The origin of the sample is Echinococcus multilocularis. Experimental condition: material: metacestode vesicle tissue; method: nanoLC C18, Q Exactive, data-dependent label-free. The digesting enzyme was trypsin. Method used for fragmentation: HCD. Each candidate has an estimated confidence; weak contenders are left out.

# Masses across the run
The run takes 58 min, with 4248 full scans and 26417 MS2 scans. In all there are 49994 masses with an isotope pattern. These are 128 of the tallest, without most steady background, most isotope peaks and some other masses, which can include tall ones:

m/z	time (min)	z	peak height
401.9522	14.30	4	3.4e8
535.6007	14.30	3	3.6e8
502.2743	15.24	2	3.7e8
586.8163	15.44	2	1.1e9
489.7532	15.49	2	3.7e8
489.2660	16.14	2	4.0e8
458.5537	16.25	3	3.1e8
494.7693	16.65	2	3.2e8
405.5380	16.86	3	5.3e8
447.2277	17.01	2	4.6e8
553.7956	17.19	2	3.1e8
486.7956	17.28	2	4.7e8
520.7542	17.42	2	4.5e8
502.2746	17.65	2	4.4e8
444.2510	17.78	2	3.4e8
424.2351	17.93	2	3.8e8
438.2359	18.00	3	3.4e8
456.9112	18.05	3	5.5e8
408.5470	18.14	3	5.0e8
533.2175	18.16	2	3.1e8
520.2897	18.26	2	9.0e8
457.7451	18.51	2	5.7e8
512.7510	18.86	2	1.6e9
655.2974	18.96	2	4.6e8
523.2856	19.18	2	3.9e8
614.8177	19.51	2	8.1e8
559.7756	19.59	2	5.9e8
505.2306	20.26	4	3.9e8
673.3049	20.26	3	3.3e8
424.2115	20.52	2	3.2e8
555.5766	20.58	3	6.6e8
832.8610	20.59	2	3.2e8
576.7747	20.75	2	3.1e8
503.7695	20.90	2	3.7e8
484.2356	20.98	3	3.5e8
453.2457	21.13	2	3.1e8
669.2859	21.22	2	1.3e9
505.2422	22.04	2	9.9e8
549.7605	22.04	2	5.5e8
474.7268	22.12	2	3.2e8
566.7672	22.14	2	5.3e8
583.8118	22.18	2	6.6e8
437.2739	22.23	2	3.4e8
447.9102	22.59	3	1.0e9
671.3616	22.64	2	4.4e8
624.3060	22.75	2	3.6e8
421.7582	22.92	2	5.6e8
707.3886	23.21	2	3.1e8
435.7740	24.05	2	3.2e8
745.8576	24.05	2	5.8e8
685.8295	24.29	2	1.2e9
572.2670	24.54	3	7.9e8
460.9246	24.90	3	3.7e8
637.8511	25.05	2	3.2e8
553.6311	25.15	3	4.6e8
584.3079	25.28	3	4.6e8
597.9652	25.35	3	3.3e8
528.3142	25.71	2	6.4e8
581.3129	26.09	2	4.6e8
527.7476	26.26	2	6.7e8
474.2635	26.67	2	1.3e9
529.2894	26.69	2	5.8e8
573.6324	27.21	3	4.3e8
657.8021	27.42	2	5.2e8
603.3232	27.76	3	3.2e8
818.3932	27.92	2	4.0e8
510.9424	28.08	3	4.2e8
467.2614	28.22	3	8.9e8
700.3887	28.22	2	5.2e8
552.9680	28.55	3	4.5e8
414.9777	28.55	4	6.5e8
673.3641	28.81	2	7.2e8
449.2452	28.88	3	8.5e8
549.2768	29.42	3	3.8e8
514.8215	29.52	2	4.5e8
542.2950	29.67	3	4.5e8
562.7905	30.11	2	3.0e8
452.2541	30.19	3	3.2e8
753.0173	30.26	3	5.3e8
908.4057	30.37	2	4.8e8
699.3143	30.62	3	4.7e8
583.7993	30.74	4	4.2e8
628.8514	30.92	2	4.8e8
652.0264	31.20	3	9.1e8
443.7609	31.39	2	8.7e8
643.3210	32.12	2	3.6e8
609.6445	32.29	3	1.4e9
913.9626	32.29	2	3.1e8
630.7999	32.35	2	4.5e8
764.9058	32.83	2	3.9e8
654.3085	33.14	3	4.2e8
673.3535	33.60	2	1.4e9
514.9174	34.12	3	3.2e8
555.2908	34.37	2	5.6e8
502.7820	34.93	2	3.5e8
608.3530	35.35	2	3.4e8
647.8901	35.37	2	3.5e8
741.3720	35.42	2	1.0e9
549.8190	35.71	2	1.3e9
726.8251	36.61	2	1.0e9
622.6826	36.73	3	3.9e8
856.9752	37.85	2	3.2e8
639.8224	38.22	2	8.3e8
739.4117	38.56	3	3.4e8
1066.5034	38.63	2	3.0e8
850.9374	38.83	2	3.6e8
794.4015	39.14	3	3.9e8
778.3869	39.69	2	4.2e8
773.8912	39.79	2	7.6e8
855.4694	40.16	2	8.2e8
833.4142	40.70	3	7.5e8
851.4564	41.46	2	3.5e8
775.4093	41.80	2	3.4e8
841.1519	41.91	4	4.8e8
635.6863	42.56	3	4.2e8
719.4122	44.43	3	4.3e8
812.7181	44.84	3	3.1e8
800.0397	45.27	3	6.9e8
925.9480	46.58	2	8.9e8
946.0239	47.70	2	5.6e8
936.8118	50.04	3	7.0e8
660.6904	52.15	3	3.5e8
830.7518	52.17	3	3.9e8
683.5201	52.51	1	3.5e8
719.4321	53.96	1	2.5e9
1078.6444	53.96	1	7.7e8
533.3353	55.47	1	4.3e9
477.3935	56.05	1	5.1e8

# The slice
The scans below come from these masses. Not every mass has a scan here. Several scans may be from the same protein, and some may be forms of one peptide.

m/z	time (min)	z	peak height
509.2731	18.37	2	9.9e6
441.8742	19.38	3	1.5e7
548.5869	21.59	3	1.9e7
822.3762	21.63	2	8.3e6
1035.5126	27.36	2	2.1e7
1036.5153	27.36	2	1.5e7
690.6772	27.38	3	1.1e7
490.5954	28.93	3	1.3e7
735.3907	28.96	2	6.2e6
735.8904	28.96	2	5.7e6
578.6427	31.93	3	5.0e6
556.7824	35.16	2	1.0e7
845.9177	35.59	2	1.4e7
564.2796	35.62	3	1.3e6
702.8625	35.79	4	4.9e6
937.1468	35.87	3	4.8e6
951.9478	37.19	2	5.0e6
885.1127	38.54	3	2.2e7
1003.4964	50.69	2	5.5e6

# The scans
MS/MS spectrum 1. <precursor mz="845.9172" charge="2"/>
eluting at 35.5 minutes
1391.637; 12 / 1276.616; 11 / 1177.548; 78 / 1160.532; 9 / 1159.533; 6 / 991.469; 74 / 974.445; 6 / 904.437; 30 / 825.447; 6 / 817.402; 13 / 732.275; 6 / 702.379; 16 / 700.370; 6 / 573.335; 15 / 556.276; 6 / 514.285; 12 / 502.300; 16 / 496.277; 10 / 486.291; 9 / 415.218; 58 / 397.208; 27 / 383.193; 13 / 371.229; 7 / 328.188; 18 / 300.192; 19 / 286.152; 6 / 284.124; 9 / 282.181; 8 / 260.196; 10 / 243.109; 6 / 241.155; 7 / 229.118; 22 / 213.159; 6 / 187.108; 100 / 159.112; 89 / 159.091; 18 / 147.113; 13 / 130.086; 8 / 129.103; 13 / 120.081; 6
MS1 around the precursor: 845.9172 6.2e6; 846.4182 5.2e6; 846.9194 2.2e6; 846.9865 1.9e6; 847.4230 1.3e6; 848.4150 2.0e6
Peptide matches:
1. SVLDVWSSDEANQIK (almost certain, 99%)
Protein: CD36 class B scavenger receptor (A0A068Y9I8)
Peaks accounted for: 129.103 y1-H2O | 130.086 y1-NH3 | 147.113 y1 | 159.091 imm. W | 159.112 a2 | 187.108 b2 | 213.159 internal-VL | 229.118 internal-LD | 243.109 internal-NQ | 260.196 y2 | 282.181 b3-H2O | 300.192 b3 | 328.188 internal-VLD | 371.229 y3-NH3 | 397.208 b4-H2O | 415.218 b4 | 486.291 a5 | 496.277 b5-H2O | 502.300 y4 | 514.285 b5 | 573.335 y5 | 700.370 b6 | 702.379 y6 | 817.402 y7 | 904.437 y8 | 974.445 y9-NH3 | 991.469 y9 | 1159.533 y10-H2O | 1160.532 y10-NH3 | 1177.548 y10 | 1276.616 y11 | 1391.637 y12

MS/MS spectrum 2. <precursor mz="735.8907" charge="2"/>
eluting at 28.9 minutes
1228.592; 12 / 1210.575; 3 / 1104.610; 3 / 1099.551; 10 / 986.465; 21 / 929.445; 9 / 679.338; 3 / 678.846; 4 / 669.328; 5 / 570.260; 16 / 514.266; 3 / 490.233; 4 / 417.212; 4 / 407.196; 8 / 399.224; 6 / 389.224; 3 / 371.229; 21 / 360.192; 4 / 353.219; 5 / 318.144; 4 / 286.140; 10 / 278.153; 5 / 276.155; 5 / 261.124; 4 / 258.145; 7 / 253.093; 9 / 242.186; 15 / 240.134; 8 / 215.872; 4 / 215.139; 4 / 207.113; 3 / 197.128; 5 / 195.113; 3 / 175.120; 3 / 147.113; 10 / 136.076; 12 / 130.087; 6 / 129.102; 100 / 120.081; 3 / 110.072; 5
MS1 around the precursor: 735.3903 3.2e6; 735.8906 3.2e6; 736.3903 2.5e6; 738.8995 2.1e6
Peptide matches:
1. LKEIGPYVYMEK via the M+1 peak (almost certain, 99%)
Protein: CD36 class B scavenger receptor (A0A068Y9I8)
Peaks accounted for: 129.102 y1-H2O | 130.087 y1-NH3 | 136.076 imm. Y | 147.113 y1 | 242.186 b2 | 258.145 y2-H2O | 261.124 internal-PY | 276.155 y2 | 318.144 internal-GPY | 353.219 b3-H2O | 360.192 internal-PYV | 371.229 b3 | 407.196 y3 | 417.212 internal-GPYV | 570.260 y4 | 669.328 y5 | 678.846 y11(2+) | 929.445 y7 | 986.465 y8 | 1099.551 y9 | 1210.575 y10-H2O | 1228.592 y10

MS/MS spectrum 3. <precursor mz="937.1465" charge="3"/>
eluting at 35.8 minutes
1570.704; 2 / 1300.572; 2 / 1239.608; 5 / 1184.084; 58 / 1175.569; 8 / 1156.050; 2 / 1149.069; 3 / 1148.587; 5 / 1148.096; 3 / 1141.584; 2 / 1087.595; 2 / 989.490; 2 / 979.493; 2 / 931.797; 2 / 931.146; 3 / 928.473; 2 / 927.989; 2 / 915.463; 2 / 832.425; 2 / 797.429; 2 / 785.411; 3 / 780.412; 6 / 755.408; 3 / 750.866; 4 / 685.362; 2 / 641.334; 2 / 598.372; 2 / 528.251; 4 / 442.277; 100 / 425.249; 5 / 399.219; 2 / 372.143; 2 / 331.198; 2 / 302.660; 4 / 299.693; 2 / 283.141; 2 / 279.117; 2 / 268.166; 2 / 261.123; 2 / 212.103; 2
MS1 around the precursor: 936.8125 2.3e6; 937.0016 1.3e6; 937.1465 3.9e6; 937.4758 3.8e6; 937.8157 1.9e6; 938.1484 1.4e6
Peptide matches:
1. RQNELRPPIYSSQPYFFGADPAVR via the M+1 peak (highly likely, 90%)
Protein: CD36 class B scavenger receptor (A0A068Y9I8)
Peaks accounted for: 261.123 internal-PY | 268.166 internal-PAV | 399.219 b6(2+) | 425.249 y4-NH3 | 442.277 y4 | 528.251 b4 | 641.334 b5 | 685.362 y7 | 780.412 b6-NH3 | 785.411 b13(2+) | 797.429 b6 | 832.425 y8 | 915.463 b15(2+) | 931.146 precursor-NH3(3+) | 979.493 y9 | 1087.595 b9-NH3 | 1175.569 b20-NH3(2+) | 1184.084 b20(2+) | 1239.608 y11

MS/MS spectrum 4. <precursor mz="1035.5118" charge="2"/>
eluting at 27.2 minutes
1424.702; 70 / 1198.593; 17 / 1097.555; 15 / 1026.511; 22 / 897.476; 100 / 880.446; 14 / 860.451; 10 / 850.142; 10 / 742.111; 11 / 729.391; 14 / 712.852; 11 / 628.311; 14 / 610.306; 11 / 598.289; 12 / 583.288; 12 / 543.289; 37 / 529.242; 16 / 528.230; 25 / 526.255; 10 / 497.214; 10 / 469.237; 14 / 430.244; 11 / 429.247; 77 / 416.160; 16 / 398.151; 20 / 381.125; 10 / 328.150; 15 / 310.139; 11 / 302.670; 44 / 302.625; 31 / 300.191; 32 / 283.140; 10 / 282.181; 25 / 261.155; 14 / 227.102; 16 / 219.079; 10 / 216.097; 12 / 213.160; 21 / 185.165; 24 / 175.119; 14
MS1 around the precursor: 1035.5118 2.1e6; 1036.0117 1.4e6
Peptide matches:
1. VLSMGGTPETAEPASVNPANK (almost certain, 99%)
Protein: CD36 class B scavenger receptor (A0A068Y9I8)
Peaks accounted for: 185.165 a2 | 213.160 b2 | 216.097 internal-GGT | 219.079 internal-SM | 227.102 internal-PE | 261.155 y2 | 282.181 b3-H2O | 283.140 internal-NPA | 300.191 b3 | 310.139 internal-TPE-H2O | 328.150 internal-TPE | 429.247 y4 | 469.237 internal-PASVN | 526.255 y5-NH3 | 528.230 internal-PETAE | 543.289 y5 | 628.311 b7-H2O | 712.852 y14(2+) | 729.391 y7 | 880.446 y9-NH3 | 897.476 y9 | 1026.511 y10 | 1097.555 y11 | 1198.593 y12 | 1424.702 y14

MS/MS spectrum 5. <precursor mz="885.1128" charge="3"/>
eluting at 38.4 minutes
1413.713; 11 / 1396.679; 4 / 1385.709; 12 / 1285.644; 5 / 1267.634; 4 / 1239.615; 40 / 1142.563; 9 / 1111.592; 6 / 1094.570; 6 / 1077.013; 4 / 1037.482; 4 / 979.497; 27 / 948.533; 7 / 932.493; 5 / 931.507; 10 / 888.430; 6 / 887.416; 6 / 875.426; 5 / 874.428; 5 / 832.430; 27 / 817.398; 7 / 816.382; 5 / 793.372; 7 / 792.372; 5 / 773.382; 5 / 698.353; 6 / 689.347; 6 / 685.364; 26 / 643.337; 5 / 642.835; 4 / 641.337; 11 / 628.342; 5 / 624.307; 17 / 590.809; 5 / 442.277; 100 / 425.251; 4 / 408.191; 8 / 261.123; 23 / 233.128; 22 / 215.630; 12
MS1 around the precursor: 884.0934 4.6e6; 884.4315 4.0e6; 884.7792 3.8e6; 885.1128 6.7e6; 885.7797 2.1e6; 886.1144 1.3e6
Peptide matches:
1. QNELRPPIYSSQPYFFGADPAVR via the M+1 peak (almost certain, 99%)
Protein: CD36 class B scavenger receptor (A0A068Y9I8)
Peaks accounted for: 233.128 internal-PY-CO | 261.123 internal-PY | 408.191 internal-PYF | 425.251 y4-NH3 | 442.277 y4 | 590.809 b10-H2O(2+) | 624.307 b5-NH3 | 628.342 y6 | 641.337 b5 | 643.337 b11(2+) | 685.364 y7 | 698.353 b12-H2O(2+) | 832.430 y8 | 931.507 b8-NH3 | 948.533 b8 | 979.497 y9 | 1094.570 b9-NH3 | 1111.592 b9 | 1142.563 y10 | 1239.615 y11 | 1267.634 b11-H2O | 1285.644 b11 | 1385.709 a12 | 1396.679 b12-NH3 | 1413.713 b12

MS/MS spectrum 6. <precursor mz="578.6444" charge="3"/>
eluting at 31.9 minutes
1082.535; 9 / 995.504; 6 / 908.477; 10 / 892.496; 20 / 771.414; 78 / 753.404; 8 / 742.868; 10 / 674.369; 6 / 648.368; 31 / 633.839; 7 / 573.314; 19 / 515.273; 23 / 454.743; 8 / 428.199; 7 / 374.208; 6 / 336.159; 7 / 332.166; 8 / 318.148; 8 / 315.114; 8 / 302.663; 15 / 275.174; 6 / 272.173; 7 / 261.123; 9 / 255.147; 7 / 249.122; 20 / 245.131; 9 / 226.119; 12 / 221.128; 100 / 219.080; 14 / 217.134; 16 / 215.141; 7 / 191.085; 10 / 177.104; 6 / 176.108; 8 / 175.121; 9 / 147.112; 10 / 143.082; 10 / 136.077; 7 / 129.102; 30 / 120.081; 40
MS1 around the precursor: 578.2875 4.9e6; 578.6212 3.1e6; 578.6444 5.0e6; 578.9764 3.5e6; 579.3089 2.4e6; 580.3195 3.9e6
Peptide matches:
1. ANKPGC[Carbamidomethyl]LTPFPYLQK (about even, 60%)
Protein: Glutathione S transferase (EmuJ_000685900, A0A068Y7Y4), if the peptide is right
Peaks accounted for: 120.081 imm. F | 129.102 y1-H2O | 136.077 imm. Y | 147.112 y1 | 226.119 b5-NH3(2+) | 275.174 y2 | 315.114 internal-PGC[Carbamidomethyl] | 374.208 internal-PYL | 428.199 internal-PGC[Carbamidomethyl]L | 633.839 y10(2+) | 648.368 y5 | 892.496 y7

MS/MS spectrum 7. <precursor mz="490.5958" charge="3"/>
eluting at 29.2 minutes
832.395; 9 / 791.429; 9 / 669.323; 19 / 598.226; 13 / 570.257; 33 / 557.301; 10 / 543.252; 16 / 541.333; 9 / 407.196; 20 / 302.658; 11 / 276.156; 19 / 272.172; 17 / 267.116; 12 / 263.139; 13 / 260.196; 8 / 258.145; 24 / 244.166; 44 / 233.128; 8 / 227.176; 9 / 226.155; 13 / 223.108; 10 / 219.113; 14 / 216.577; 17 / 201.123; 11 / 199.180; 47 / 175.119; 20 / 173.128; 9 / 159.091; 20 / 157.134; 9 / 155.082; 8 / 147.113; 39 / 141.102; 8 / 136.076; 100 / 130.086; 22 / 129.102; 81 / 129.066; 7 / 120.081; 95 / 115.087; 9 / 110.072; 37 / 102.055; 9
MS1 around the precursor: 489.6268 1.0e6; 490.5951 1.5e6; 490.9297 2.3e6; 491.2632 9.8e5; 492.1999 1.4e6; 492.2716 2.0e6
Peptide matches:
1. LKEIGPYVYMEK (almost certain, 99%)
Protein: CD36 class B scavenger receptor (A0A068Y9I8)
Peaks accounted for: 102.055 imm. E | 129.102 y1-H2O | 130.086 y1-NH3 | 136.076 imm. Y | 147.113 y1 | 258.145 y2-H2O | 276.156 y2 | 407.196 y3 | 541.333 b5 | 570.257 y4 | 669.323 y5 | 832.395 y6

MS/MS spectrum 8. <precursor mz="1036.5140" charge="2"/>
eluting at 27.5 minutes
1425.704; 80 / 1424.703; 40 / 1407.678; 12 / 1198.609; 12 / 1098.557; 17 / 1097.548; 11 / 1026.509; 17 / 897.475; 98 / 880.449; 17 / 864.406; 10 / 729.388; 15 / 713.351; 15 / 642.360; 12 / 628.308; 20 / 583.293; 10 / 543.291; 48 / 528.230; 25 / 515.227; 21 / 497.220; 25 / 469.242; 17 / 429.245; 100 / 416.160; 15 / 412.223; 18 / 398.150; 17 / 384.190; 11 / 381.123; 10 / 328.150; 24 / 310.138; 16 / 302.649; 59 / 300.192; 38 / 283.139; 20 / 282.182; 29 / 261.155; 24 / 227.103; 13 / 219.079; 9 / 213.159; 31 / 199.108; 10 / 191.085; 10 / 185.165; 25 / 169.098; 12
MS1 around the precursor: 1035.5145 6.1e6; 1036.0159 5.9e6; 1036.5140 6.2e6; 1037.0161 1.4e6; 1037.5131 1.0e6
Peptide matches:
1. VLSMGGTPETAEPASVNPANK via the M+2 peak (almost certain, 99%)
Protein: CD36 class B scavenger receptor (A0A068Y9I8)
Peaks accounted for: 169.098 internal-PA | 185.165 a2 | 191.085 internal-SM-CO | 199.108 internal-TP | 213.159 b2 | 219.079 internal-SM | 227.103 internal-PE | 261.155 y2 | 282.182 b3-H2O | 283.139 internal-NPA | 300.192 b3 | 310.138 internal-TPE-H2O | 328.150 internal-TPE | 412.223 y4-NH3 | 429.245 y4 | 469.242 internal-PASVN | 528.230 internal-PETAE | 543.291 y5 | 628.308 b7-H2O | 642.360 y6 | 729.388 y7 | 880.449 y9-NH3 | 897.475 y9 | 1026.509 y10 | 1097.548 y11 | 1098.557 y11+i | 1198.609 y12 | 1407.678 y14-NH3 | 1424.703 y14 | 1425.704 y14+i

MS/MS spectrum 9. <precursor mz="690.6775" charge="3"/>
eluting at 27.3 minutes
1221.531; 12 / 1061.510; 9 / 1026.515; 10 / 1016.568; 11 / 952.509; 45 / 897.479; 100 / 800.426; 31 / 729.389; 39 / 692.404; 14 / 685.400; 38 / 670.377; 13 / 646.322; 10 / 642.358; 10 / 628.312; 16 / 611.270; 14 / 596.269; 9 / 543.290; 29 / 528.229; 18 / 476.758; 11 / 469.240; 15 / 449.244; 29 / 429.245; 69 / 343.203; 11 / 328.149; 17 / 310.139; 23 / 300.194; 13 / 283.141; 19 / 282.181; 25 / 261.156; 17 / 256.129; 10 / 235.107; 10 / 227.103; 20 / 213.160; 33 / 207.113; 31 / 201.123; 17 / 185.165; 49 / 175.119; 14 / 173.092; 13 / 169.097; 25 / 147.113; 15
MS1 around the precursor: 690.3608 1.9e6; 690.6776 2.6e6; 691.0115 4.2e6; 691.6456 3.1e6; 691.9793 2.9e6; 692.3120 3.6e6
The same neutral mass as scan 4, at another charge and at about the same time. Recurring here: that scan's b2, b3, y2, y4, y5, y7, y9 and y10.
Peptide matches:
1. VLSMGGTPETAEPASVNPANK (almost certain, 99%)
Protein: CD36 class B scavenger receptor (A0A068Y9I8)
Peaks accounted for: 147.113 y1 | 169.097 internal-PA | 173.092 internal-TA | 185.165 a2 | 201.123 internal-LS | 213.160 b2 | 227.103 internal-PE | 256.129 internal-GTP | 261.156 y2 | 282.181 b3-H2O | 283.141 internal-NPA | 300.194 b3 | 310.139 internal-TPE-H2O | 328.149 internal-TPE | 429.245 y4 | 449.244 y9(2+) | 469.240 internal-PASVN | 528.229 internal-PETAE | 543.290 y5 | 628.312 b7-H2O | 642.358 y6 | 646.322 b7 | 729.389 y7 | 800.426 y8 | 897.479 y9 | 1026.515 y10

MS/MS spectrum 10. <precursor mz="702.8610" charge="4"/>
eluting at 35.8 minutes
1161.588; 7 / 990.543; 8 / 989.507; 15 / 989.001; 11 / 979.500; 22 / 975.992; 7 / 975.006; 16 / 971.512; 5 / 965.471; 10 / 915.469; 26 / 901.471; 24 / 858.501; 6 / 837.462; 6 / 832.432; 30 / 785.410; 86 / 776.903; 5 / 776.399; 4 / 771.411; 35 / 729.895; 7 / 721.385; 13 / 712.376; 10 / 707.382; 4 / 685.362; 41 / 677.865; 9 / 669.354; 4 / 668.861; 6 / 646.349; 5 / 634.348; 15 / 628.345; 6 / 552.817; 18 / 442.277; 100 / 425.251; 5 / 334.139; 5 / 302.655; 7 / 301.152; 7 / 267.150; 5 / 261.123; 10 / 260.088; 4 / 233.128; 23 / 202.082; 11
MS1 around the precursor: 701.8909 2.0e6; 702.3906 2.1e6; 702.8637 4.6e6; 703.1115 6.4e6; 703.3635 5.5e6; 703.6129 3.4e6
Peptide matches:
1. RQNELRPPIYSSQPYFFGADPAVR (highly likely, 90%)
Protein: CD36 class B scavenger receptor (A0A068Y9I8)
Peaks accounted for: 233.128 internal-PY-CO | 261.123 internal-PY | 425.251 y4-NH3 | 442.277 y4 | 552.817 b9(2+) | 628.345 y6 | 634.348 b10(2+) | 668.861 b11-H2O(2+) | 669.354 b11-NH3(2+) | 677.865 b11(2+) | 685.362 y7 | 712.376 b12-H2O(2+) | 721.385 b12(2+) | 776.399 b13-H2O(2+) | 776.903 b13-NH3(2+) | 785.410 b13(2+) | 832.432 y8 | 915.469 b15(2+) | 979.500 y9 | 989.001 b16(2+) | 989.507 b16(2+)+i

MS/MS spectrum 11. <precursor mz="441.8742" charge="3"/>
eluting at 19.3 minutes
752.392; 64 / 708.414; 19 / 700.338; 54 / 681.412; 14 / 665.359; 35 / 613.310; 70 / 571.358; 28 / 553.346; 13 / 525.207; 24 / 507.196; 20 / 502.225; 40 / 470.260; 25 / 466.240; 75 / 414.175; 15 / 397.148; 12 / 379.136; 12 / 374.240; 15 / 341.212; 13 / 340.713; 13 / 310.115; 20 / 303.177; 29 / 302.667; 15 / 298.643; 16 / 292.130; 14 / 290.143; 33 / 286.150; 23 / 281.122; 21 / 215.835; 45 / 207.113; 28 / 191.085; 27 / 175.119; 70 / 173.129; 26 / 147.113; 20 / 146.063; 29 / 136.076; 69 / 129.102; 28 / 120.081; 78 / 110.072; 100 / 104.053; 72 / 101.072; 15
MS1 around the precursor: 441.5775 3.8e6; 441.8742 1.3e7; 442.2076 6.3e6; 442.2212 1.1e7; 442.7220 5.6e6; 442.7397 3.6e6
Peptide matches:
1. GDHSQVSFYQR (almost certain, 99%)
Protein: CD36 class B scavenger receptor (A0A068Y9I8)
Peaks accounted for: 101.072 imm. Q | 110.072 imm. H | 120.081 imm. F | 136.076 imm. Y | 175.119 y1 | 286.150 y2-NH3 | 292.130 internal-YQ | 298.643 y4-NH3(2+) | 303.177 y2 | 310.115 b3 | 379.136 b4-H2O | 397.148 b4 | 466.240 y3 | 507.196 b5-H2O | 525.207 b5 | 613.310 y4 | 700.338 y5

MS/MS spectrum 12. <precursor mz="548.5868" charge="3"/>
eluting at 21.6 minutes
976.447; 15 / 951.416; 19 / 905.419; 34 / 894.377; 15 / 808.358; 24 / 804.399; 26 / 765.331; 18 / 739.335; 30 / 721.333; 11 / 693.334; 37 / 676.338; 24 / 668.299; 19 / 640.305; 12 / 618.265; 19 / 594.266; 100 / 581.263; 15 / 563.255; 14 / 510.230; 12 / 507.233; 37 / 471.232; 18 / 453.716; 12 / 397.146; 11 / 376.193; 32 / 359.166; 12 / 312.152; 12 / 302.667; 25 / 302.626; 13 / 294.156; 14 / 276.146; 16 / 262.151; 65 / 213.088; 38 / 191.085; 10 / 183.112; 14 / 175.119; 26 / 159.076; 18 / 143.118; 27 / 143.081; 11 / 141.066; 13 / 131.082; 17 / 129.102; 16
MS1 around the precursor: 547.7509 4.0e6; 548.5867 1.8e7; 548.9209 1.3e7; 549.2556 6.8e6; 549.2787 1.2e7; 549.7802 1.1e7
Peptide matches:
1. GTDGSHLAPDVSMNSR (almost certain, 99%)
Protein: CD36 class B scavenger receptor (A0A068Y9I8)
Peaks accounted for: 131.082 a2 | 141.066 b2-H2O | 159.076 b2 | 175.119 y1 | 213.088 internal-PD | 262.151 y2 | 359.166 y3-NH3 | 376.193 y3 | 397.146 internal-DGSH | 507.233 y4 | 594.266 y5 | 640.305 a7 | 668.299 b7 | 693.334 y6 | 739.335 b8 | 808.358 y7 | 905.419 y8 | 951.416 b10 | 976.447 y9

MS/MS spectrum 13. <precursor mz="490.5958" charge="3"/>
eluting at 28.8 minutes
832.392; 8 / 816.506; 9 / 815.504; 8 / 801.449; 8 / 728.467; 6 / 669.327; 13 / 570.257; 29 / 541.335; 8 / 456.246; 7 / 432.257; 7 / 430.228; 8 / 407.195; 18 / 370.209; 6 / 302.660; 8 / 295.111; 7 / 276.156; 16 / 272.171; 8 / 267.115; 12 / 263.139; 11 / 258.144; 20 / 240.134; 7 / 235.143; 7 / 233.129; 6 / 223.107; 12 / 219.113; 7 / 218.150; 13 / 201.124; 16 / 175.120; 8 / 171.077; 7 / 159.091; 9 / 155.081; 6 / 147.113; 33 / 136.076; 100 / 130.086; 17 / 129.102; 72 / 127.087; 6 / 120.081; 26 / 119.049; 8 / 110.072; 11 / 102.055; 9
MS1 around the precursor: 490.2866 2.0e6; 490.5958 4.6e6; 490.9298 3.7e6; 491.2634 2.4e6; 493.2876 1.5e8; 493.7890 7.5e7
Same precursor as scan 7 and at about the same time. Recurring here: that scan's b5, y1, y2, y3, y4, y5 and y6.
Peptide matches:
1. LKEIGPYVYMEK (almost certain, 99%)
Protein: CD36 class B scavenger receptor (A0A068Y9I8)
Peaks accounted for: 102.055 imm. E | 127.087 internal-GP-CO | 129.102 y1-H2O | 130.086 y1-NH3 | 136.076 imm. Y | 147.113 y1 | 155.081 internal-GP | 235.143 internal-YV-CO | 258.144 y2-H2O | 263.139 internal-YV | 267.115 internal-YM-CO | 276.156 y2 | 295.111 internal-YM | 407.195 y3 | 541.335 b5 | 570.257 y4 | 669.327 y5 | 801.449 b7 | 832.392 y6

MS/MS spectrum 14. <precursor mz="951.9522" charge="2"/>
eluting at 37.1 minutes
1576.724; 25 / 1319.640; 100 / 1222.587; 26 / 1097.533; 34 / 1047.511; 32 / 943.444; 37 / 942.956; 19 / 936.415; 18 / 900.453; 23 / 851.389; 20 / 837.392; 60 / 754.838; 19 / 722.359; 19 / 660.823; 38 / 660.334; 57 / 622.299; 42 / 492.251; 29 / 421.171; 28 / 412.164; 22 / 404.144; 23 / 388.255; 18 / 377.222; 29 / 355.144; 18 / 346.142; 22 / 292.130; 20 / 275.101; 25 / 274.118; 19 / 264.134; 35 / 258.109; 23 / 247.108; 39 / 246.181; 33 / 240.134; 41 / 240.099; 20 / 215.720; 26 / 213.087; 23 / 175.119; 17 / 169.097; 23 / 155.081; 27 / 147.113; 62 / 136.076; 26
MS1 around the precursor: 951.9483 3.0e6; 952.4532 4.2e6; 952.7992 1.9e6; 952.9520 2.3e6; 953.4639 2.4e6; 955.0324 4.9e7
Peptide matches:
1. TAGPPC[Carbamidomethyl]PPAGIFDLSSC[Carbamidomethyl]R (highly likely, 90%)
Protein: CD36 class B scavenger receptor (A0A068Y9I8)
Peaks accounted for: 155.081 b2-H2O | 175.119 y1 | 355.144 internal-PPC[Carbamidomethyl] | 412.164 internal-GPPC[Carbamidomethyl] | 622.299 y5 | 837.392 y15(2+) | 1222.587 y11 | 1319.640 y12 | 1576.724 y14
Apparently also in the isolation window: QYEQEKFVEMVDMVK (2+), giving 147.113 y1 | 246.181 y2 | 292.130 b2 | 377.222 y3 | 421.171 b3 | 492.251 y4 | 722.359 y6 | 1097.533 y9

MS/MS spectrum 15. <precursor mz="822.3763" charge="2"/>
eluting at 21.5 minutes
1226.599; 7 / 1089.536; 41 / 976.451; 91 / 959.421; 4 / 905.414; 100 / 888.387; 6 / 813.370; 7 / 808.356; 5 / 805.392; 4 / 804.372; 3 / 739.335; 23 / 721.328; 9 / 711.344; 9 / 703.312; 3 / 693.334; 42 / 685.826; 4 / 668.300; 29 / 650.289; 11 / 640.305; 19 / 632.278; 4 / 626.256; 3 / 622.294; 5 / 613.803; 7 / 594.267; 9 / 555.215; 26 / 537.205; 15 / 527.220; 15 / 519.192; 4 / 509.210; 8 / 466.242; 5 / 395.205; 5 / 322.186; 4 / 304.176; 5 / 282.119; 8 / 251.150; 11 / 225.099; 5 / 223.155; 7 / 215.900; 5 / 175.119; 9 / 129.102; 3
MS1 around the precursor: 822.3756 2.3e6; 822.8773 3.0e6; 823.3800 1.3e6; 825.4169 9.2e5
Same neutral mass as scan 12, in a different charge state and at about the same time. Recurring here: scan 12's b7, b8, y1, y5, y6, y7, y8 and y9.
Peptide matches:
1. GTDGSHLAPDVSMNSR (almost certain, 99%)
Protein: CD36 class B scavenger receptor (A0A068Y9I8)
Peaks accounted for: 175.119 y1 | 223.155 internal-HL-CO | 225.099 internal-SH | 251.150 internal-HL | 282.119 internal-GSH | 322.186 internal-HLA | 395.205 internal-GSHL | 527.220 a6 | 537.205 b6-H2O | 555.215 b6 | 594.267 y5 | 613.803 y11(2+) | 640.305 a7 | 650.289 b7-H2O | 668.300 b7 | 685.826 y13(2+) | 693.334 y6 | 711.344 a8 | 721.328 b8-H2O | 739.335 b8 | 808.356 y7 | 813.370 precursor-H2O(2+) | 888.387 y8-NH3 | 905.414 y8 | 959.421 y9-NH3 | 976.451 y9 | 1089.536 y10 | 1226.599 y11

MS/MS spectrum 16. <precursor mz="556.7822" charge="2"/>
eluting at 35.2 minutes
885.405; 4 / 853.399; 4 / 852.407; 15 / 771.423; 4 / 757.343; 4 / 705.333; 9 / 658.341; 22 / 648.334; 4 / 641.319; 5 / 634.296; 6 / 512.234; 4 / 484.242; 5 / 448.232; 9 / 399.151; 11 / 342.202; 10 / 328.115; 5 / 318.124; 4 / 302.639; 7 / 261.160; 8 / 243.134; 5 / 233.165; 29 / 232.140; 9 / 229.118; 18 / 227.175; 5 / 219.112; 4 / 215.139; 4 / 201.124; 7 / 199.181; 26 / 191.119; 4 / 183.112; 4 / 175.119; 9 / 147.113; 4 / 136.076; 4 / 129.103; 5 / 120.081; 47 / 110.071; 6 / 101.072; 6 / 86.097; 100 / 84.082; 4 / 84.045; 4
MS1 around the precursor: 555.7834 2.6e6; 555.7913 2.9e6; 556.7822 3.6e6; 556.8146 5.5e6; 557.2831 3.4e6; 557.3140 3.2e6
Peptide matches:
1. FIFAADLC[Carbamidomethyl]R (almost certain, 99%)
Protein: CD36 class B scavenger receptor (A0A068Y9I8)
Peaks accounted for: 86.097 imm. L/I | 120.081 imm. F | 175.119 y1 | 191.119 internal-FA-CO | 201.124 internal-DL-CO | 219.112 internal-FA | 229.118 internal-DL | 233.165 a2 | 261.160 b2 | 318.124 y2-NH3 | 448.232 y3 | 634.296 y5 | 705.333 y6 | 852.407 y7

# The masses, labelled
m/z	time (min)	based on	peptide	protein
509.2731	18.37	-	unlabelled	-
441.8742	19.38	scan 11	GDHSQVSFYQR	CD36 class B scavenger receptor (A0A068Y9I8)
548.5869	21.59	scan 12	GTDGSHLAPDVSMNSR	CD36 class B scavenger receptor (A0A068Y9I8)
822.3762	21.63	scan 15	GTDGSHLAPDVSMNSR	CD36 class B scavenger receptor (A0A068Y9I8)
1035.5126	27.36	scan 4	VLSMGGTPETAEPASVNPANK	CD36 class B scavenger receptor (A0A068Y9I8)
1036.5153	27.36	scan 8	VLSMGGTPETAEPASVNPANK via the M+2 peak	CD36 class B scavenger receptor (A0A068Y9I8)
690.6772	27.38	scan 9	VLSMGGTPETAEPASVNPANK	CD36 class B scavenger receptor (A0A068Y9I8)
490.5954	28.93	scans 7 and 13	LKEIGPYVYMEK	CD36 class B scavenger receptor (A0A068Y9I8)
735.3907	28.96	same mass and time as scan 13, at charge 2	LKEIGPYVYMEK	CD36 class B scavenger receptor (A0A068Y9I8)
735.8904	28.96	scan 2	LKEIGPYVYMEK via the M+1 peak	CD36 class B scavenger receptor (A0A068Y9I8)
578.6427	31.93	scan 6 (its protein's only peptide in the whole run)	ANKPGC[Carbamidomethyl]LTPFPYLQK (uncertain)	Glutathione S transferase (A0A068Y7Y4), if the peptide is right (rests on one peptide)
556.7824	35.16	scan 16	FIFAADLC[Carbamidomethyl]R	CD36 class B scavenger receptor (A0A068Y9I8)
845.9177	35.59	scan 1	SVLDVWSSDEANQIK	CD36 class B scavenger receptor (A0A068Y9I8)
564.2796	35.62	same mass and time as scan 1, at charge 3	SVLDVWSSDEANQIK	CD36 class B scavenger receptor (A0A068Y9I8)
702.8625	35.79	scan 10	RQNELRPPIYSSQPYFFGADPAVR	CD36 class B scavenger receptor (A0A068Y9I8)
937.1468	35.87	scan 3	RQNELRPPIYSSQPYFFGADPAVR via the M+1 peak	CD36 class B scavenger receptor (A0A068Y9I8)
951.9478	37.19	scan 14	TAGPPC[Carbamidomethyl]PPAGIFDLSSC[Carbamidomethyl]R	CD36 class B scavenger receptor (A0A068Y9I8)
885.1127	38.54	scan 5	QNELRPPIYSSQPYFFGADPAVR via the M+1 peak	CD36 class B scavenger receptor (A0A068Y9I8)
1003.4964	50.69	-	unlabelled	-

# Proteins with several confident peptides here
- Scans 1, 2, 3, 4, 5, 7, 8, 9, 10, 11, 12, 13, 14, 15 and 16: 9 peptides of CD36 class B scavenger receptor (A0A068Y9I8). These scans cover residues 89-100, 111-121, 246-276, 278-286, 306-326 and 333-374 of its 525 residues.